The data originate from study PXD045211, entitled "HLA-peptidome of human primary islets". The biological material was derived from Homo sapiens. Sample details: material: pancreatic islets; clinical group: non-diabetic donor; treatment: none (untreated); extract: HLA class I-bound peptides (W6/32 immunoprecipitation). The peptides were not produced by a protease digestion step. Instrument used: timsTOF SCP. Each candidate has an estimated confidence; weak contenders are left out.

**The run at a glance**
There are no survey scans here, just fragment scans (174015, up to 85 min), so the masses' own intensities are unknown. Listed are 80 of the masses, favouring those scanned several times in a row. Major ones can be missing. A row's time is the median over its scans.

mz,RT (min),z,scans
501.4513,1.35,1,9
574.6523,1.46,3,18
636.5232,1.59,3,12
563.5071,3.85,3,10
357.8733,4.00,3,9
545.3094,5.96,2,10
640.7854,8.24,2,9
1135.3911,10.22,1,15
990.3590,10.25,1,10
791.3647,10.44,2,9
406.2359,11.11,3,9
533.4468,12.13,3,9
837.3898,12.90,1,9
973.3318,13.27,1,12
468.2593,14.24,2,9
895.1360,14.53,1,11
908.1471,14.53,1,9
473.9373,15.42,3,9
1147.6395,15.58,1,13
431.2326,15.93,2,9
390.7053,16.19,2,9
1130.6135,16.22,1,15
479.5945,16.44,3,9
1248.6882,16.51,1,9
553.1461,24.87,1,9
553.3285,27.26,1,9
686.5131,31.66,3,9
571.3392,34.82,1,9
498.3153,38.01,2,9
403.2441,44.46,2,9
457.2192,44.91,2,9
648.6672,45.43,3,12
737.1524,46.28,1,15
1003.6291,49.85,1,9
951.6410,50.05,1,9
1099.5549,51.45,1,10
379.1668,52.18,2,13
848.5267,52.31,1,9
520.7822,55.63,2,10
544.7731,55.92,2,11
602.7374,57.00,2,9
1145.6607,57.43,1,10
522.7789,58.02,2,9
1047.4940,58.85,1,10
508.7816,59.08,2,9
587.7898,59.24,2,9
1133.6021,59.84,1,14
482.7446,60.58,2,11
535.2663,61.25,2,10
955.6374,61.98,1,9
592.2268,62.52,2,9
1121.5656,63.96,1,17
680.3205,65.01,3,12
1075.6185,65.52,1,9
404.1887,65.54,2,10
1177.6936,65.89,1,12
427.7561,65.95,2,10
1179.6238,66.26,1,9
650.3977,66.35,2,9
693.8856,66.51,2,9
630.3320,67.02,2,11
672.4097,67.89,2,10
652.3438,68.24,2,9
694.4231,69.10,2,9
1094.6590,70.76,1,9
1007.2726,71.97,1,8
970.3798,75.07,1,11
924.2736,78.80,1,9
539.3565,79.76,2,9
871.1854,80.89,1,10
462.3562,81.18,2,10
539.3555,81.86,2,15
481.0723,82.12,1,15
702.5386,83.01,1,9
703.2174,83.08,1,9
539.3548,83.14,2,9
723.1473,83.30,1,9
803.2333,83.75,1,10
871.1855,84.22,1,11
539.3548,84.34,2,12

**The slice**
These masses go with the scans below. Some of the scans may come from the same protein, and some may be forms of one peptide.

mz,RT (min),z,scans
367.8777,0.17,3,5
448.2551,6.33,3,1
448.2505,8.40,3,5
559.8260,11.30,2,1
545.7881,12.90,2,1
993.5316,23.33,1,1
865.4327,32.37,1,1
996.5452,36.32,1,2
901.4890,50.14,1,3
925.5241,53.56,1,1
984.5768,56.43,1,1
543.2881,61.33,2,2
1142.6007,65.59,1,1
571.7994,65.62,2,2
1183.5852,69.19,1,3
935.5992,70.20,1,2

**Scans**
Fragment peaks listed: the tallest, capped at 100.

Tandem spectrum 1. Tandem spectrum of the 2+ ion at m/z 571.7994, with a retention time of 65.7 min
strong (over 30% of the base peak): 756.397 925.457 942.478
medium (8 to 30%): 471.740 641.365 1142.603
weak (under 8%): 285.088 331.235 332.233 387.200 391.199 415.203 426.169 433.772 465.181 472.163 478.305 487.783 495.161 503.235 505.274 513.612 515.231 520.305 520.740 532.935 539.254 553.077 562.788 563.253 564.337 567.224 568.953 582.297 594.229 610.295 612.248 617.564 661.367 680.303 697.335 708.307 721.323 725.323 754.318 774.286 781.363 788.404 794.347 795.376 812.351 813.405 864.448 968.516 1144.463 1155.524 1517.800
ID: SIWDYFIAK
ID confidence: confident
Other contenders: nothing close
Labelled peaks:
331.235	y3
332.233	y3 isotope
387.200	b3
415.203	int. IWD
426.169	int. DYF
465.181	int. WDY
471.740	y7^2
478.305	y4
539.254	int. DYFI
562.788	prec-H2O^2
612.248	int. WDYF
641.365	y5
756.397	y6
794.347	b6-H2O
812.351	b6
925.457	b7
942.478	y7
1142.603	prec

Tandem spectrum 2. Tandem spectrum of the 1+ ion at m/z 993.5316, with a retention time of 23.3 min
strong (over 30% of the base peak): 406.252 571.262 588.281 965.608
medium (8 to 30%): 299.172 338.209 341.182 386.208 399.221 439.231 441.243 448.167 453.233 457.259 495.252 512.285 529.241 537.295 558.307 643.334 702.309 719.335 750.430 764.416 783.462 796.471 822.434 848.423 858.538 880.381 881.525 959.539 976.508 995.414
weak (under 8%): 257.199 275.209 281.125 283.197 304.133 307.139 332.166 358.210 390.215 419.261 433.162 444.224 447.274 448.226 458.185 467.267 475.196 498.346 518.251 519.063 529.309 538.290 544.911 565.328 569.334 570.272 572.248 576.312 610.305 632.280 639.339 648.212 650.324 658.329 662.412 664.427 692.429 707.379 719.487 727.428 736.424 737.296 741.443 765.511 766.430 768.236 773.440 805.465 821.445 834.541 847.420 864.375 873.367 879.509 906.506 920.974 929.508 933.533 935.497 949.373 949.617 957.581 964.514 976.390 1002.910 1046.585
ID: ATGLNMMKK
ID confidence: fairly confident
Other contenders: EAQKMMKK - doubtful
Another sequence also explains some of the peaks.
Labelled peaks for the first candidate:
257.199	y2-H2O
275.209	y2
386.208	int. TGLN
406.252	y3
439.231	b5-H2O
537.295	y4
538.290	y4 isotope
570.272	b6-H2O
571.262	b6-NH3
588.281	b6
702.309	b7-NH3
719.335	b7
764.416	y6
821.445	y7
847.420	b8
976.508	prec-NH3

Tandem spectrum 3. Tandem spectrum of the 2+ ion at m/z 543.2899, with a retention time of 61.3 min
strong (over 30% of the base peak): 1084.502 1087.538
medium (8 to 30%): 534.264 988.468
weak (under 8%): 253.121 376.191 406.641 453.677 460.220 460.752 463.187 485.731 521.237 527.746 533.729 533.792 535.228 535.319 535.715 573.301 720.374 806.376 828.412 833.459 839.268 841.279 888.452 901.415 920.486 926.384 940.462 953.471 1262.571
ID: no confident match

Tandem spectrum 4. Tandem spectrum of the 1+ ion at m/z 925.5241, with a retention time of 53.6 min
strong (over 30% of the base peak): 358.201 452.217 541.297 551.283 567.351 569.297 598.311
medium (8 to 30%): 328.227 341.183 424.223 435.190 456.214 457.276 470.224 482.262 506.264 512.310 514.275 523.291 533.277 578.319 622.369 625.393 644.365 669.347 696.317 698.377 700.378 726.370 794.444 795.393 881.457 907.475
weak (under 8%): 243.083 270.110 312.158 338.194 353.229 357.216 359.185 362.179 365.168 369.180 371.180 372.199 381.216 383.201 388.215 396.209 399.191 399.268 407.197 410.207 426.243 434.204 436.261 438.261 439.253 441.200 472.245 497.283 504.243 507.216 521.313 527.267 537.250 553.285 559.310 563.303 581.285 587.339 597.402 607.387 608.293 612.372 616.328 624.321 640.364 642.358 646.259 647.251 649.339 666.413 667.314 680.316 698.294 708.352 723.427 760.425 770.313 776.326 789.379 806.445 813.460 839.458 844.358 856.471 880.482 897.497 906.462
ID: MQVPAAPVI
ID confidence: confident
Other contenders: nothing close
Labelled peaks:
328.227	y3
359.185	b3
399.268	y4
456.214	b4
527.267	b5
567.351	y6
581.285	b6-NH3
598.311	b6
666.413	y7
794.444	b8
907.475	prec-H2O

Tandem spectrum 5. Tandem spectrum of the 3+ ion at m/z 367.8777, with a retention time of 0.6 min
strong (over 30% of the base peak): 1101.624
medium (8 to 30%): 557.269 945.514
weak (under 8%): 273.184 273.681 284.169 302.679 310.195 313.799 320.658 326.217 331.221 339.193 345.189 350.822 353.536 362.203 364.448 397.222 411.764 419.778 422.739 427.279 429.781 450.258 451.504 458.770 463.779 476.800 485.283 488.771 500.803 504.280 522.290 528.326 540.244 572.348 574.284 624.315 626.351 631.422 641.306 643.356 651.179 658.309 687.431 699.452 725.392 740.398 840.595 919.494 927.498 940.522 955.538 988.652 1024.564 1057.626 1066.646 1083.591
ID: RTSPDTLRR
ID confidence: confident
Other contenders: nothing close
Labelled peaks:
273.184	y4^2
320.658	b6-H2O^2
331.221	y2
345.189	b3
362.203	prec-NH3^3
422.739	y7^2
427.279	y3-NH3
528.326	y4-NH3
540.244	b5-NH3
557.269	b5
643.356	y5-NH3
658.309	b6
740.398	y6-NH3
927.498	b8
945.514	y8
1101.624	prec

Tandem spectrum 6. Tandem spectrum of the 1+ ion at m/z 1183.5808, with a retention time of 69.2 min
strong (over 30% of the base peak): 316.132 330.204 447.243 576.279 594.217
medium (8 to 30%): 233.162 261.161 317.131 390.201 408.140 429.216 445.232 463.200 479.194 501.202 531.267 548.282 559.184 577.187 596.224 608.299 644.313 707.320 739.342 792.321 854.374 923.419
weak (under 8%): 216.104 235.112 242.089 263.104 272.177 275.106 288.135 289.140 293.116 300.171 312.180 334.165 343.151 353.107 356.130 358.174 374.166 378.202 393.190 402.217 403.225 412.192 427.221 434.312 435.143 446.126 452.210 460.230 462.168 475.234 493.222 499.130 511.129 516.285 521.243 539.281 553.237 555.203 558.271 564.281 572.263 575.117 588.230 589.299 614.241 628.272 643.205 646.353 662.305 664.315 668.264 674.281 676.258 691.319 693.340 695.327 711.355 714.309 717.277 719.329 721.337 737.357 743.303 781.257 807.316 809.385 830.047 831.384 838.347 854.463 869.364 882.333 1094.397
ID: FIWEYDPTL
ID confidence: confident
Other contenders: nothing close
Labelled peaks:
233.162	a2
261.161	b2
330.204	y3
408.140	int. EYD
427.221	y4-H2O
429.216	int. IWE
445.232	y4
447.243	b3
479.194	int. WEY
548.282	a4
558.271	b4-H2O
576.279	b4
594.217	int. WEYD
608.299	y5
711.355	a5
719.329	y6-H2O
721.337	b5-H2O
739.342	b5
854.374	b6
923.419	y7

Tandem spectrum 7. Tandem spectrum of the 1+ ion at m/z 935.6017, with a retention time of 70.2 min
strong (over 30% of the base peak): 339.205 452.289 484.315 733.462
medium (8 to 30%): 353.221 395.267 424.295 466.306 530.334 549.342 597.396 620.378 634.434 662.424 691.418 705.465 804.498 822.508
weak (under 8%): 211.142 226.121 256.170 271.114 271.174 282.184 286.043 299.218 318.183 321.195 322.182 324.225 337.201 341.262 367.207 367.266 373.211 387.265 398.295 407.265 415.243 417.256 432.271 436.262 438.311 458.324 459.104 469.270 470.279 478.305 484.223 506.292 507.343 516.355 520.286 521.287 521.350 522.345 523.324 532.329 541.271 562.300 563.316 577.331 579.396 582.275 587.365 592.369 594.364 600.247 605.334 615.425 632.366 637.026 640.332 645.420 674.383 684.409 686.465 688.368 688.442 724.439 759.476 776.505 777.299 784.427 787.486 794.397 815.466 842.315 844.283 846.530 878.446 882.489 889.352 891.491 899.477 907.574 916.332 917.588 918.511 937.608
ID: LPQLPLAAL
ID confidence: confident
Other contenders: nothing close
Labelled peaks:
211.142	b2
226.121	int. PQ
256.170	y3-H2O
282.184	int. PLA
324.225	int. LPL
339.205	b3
353.221	int. PLAA
387.265	y4
395.267	int. LPLA
424.295	a4
436.262	int. PQLP
452.289	b4
484.315	y5
521.350	a5
522.345	a5 isotope
549.342	b5
597.396	y6
620.378	int. PQLPLA
634.434	a6
662.424	b6
705.465	a7
733.462	b7
776.505	a8
787.486	b8-NH3
804.498	b8
822.508	y8
917.588	prec-H2O

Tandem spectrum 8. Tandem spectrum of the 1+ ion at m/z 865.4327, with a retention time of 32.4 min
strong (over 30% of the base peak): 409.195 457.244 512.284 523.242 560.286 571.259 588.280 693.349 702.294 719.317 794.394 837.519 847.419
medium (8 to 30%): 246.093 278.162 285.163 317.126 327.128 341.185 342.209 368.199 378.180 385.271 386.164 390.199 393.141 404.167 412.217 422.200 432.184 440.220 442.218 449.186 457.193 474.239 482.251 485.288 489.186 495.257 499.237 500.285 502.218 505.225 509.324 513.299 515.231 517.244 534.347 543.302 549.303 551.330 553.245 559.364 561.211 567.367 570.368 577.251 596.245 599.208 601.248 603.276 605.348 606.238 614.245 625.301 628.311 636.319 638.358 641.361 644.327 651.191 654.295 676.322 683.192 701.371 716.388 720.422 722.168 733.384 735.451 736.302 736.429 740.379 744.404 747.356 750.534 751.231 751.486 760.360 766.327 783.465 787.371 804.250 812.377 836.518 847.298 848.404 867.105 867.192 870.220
Relative to scan 2, the neutral mass is about 128.10 Da lighter. Recurring here: scan 2's b6. Shifted by that mass: that scan's b8 to 719.317 (b7 here), y4 to 409.195 (y3 here), y6 to 636.319 (y5 here), y7 to 693.349 (y6 here).
ID: ATGLNMMK
ID confidence: confident
Other contenders: nothing close
Labelled peaks:
278.162	y2
409.195	y3
440.220	b5-NH3
457.244	b5
505.225	y4-H2O
523.242	y4
560.286	a6
571.259	b6-NH3
588.280	b6
636.319	y5
676.322	y6-NH3
693.349	y6
702.294	b7-NH3
719.317	b7
794.394	y7
847.419	prec-H2O
848.404	prec-NH3

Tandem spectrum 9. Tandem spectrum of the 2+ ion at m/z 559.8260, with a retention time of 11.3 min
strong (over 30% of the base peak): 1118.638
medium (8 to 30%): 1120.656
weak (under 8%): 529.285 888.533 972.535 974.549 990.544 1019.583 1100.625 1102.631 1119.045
ID: VMAADRSLKK
ID confidence: fairly confident
Other contenders: nothing close
Labelled peaks:
888.533	y8
972.535	b9
1019.583	y9
1118.638	prec

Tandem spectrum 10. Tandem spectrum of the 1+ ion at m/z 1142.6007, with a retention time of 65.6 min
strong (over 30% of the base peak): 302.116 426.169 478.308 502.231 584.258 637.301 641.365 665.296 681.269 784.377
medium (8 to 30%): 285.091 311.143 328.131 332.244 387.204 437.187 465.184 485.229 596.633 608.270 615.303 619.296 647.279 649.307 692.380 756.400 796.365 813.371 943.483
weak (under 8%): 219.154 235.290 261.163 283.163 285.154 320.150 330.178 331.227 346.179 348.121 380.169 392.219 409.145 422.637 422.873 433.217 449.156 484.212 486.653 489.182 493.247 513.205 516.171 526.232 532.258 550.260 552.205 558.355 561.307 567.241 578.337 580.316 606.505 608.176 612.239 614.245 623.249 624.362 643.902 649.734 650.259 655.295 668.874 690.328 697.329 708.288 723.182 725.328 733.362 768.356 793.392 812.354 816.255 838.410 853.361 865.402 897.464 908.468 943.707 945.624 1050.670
Same neutral mass as scan 1, in a different charge state and at about the same time. Recurring here: that scan's b3, b6, y3, y4, y5 and y6.
ID: SIWDYFIAK
ID confidence: confident
Other contenders: nothing close
Labelled peaks:
331.227	y3
387.204	b3
426.169	int. DYF
465.184	int. WDY
478.308	y4
484.212	b4-H2O
502.231	b4
612.239	int. WDYF
624.362	y5-NH3
637.301	a5
641.365	y5
647.279	b5-H2O
665.296	b5
756.400	y6
784.377	a6
812.354	b6

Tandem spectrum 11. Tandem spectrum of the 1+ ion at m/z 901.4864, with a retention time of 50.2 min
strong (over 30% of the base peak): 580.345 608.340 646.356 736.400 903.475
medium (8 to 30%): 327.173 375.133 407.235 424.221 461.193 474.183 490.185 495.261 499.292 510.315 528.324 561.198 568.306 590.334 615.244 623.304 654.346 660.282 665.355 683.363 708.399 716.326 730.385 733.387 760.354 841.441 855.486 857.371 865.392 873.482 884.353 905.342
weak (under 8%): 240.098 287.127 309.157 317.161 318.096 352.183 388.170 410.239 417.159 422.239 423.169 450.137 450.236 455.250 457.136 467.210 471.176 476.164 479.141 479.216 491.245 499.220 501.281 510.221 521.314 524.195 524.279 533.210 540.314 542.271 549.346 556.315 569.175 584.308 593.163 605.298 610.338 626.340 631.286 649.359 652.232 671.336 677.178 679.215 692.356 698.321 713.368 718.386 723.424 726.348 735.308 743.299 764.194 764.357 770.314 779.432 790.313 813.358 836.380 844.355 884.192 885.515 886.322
ID: APSPAALGAF
ID confidence: confident
Other contenders: nothing close
Labelled peaks:
407.235	y4
410.239	int. PAALG
424.221	b5
495.261	b6
580.345	a7
590.334	b7-H2O
608.340	b7
646.356	y7
665.355	b8
708.399	a9
718.386	b9-H2O
733.387	y8
736.400	b9

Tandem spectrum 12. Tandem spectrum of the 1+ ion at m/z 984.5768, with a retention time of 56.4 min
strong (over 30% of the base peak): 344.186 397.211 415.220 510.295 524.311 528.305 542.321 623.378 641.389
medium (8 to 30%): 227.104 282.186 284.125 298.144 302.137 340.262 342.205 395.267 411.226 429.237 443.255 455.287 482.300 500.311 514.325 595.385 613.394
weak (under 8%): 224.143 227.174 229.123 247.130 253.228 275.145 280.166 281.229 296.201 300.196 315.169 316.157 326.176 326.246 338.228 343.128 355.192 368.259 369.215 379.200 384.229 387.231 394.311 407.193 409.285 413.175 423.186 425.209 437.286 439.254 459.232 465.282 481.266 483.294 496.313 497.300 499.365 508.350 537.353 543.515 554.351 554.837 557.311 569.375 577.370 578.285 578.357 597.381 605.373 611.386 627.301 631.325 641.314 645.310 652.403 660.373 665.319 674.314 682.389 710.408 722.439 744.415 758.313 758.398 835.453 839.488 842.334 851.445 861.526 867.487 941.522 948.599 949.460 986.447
ID: IIIDSVPEV
ID confidence: confident
Other contenders: nothing close
Labelled peaks:
227.174	b2
229.123	y2-H2O
247.130	y2
284.125	int. DSV-H2O
298.144	int. IDS-H2O
302.137	int. DSV
316.157	int. IDS
326.176	y3-H2O
340.262	b3
342.205	int. IID
344.186	y3
415.220	int. IDSV
429.237	int. IIDS
437.286	b4-H2O
443.255	y4
455.287	b4
514.325	a5
524.311	b5-H2O
542.321	b5
613.394	a6
623.378	b6-H2O
627.301	y6-H2O
641.389	b6
645.310	y6
758.398	y7
839.488	a8
867.487	b8

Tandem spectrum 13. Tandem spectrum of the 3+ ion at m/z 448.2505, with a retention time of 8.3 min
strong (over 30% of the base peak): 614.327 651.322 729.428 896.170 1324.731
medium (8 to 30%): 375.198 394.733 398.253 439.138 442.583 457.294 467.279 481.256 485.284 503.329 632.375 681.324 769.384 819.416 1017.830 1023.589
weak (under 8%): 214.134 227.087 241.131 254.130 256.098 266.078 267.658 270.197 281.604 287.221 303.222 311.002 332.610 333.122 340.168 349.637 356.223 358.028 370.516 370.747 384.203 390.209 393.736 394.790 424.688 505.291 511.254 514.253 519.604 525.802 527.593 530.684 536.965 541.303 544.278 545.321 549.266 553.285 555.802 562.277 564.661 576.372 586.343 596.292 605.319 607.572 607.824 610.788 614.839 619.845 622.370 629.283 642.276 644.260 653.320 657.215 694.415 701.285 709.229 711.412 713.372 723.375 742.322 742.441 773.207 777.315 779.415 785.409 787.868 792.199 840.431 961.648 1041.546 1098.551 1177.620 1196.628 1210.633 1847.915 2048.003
ID: RLQSEPESIRK
ID confidence: confident
Other contenders: nothing close
Labelled peaks:
270.197	b2
303.222	y2
398.253	b3
442.583	prec-NH3^3
457.294	a4
467.279	b4-H2O
485.284	b4
503.329	y4
614.327	b5
632.375	y5
711.412	y6-H2O
729.428	y6
840.431	b7
1196.628	b10

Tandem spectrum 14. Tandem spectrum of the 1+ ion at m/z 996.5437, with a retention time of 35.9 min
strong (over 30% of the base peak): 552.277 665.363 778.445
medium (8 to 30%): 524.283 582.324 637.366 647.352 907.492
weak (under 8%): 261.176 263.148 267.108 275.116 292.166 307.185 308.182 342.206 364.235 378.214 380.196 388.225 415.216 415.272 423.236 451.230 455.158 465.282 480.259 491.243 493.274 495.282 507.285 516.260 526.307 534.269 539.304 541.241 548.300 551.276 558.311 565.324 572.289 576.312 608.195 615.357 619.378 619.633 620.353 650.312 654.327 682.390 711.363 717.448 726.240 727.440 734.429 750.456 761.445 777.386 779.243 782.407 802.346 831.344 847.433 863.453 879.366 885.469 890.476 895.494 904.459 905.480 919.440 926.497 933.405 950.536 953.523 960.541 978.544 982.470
ID: TLAEHIIEA
ID confidence: confident
Other contenders: nothing close
Labelled peaks:
267.108	int. EH
364.235	int. HII
380.196	int. EHI
415.216	b4
451.230	int. LAEH
493.274	int. EHII
524.283	a5
534.269	b5-H2O
552.277	b5
582.324	y5
637.366	a6
647.352	b6-H2O
665.363	b6
711.363	y6
750.456	a7
778.445	b7
782.407	y7
895.494	y8
907.492	b8
978.544	prec-H2O

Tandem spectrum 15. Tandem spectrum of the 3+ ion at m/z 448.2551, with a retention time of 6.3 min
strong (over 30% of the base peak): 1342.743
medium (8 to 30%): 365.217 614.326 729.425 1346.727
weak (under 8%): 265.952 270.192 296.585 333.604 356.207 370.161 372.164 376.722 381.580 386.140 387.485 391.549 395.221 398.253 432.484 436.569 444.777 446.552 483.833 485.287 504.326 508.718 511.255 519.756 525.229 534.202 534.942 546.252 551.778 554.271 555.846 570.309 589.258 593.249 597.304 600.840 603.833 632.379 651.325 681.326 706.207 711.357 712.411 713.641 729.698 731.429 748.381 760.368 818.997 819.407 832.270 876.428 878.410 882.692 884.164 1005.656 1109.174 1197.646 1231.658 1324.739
The same precursor as scan 13, but 2 min earlier. The peaks in common include scan 13's b2, b3, b4, b5, y5 and y6.
ID: RLQSEPESIRK
ID confidence: confident
Other contenders: nothing close
Labelled peaks:
270.192	b2
365.217	y6^2
398.253	b3
485.287	b4
597.304	b5-NH3
614.326	b5
632.379	y5
712.411	y6-NH3
729.425	y6
1342.743	prec

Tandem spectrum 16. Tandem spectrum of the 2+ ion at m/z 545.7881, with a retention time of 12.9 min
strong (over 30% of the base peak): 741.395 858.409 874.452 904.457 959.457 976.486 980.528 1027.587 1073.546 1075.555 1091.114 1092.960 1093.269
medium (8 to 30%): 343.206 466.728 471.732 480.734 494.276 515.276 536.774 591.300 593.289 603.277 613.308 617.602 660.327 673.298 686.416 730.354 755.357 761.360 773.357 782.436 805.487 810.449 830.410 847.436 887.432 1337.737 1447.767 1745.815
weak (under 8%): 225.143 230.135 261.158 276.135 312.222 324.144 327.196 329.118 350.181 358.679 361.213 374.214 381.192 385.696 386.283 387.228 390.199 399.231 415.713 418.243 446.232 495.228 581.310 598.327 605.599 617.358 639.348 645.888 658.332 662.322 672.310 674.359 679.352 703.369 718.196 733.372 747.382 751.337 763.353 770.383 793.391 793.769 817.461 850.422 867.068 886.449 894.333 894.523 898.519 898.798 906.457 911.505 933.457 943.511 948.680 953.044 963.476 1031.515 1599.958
ID: SVYKDHQTI
ID confidence: confident
Other contenders: nothing close
Labelled peaks:
343.206	y3-H2O
350.181	b3
361.213	y3
381.192	int. KDH
471.732	b8-NH3^2
536.774	prec-H2O^2
593.289	b5
613.308	y5
730.354	b6
741.395	y6
830.410	a7
858.409	b7
886.449	y7-H2O
887.432	y7-NH3
904.457	y7
959.457	b8

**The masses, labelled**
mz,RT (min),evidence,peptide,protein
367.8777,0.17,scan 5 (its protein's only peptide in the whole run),RTSPDTLRR,SRSF2 (rests on one peptide)
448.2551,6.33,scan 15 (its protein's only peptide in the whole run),RLQSEPESIRK,CLTA (rests on one peptide)
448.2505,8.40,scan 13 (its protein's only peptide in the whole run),RLQSEPESIRK,CLTA (rests on one peptide)
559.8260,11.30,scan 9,VMAADRSLKK,TSPYL1
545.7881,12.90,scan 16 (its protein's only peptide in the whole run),SVYKDHQTI,MCM3 (rests on one peptide)
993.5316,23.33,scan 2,ATGLNMMKK,BAIAP2L1
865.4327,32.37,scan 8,ATGLNMMK,BAIAP2L1
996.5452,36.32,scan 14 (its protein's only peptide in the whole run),TLAEHIIEA,CAMTA1 (rests on one peptide)
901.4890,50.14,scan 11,APSPAALGAF,F8A1
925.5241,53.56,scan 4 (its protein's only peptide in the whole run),MQVPAAPVI,RBM42 (rests on one peptide)
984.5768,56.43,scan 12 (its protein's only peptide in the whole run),IIIDSVPEV,ZHX3 (rests on one peptide)
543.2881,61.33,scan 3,unassigned,-
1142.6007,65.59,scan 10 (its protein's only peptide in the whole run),SIWDYFIAK,DMXL1 (rests on one peptide)
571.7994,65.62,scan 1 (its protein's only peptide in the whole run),SIWDYFIAK,DMXL1 (rests on one peptide)
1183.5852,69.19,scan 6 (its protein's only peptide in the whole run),FIWEYDPTL,RERG (rests on one peptide)
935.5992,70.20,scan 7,LPQLPLAAL,F8A1

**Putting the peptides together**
- Scans 2 and 8: 2 peptides of BAR/IMD domain-containing adapter protein 2-like 1 (BAIAP2L1, Q9UHR4). These scans cover residues 333-341 of its 511 residues.
- Scans 7 and 11: 2 peptides of 40-kDa huntingtin-associated protein (F8A1, P23610). These scans cover residues 173-181 and 253-262 of its 371 residues.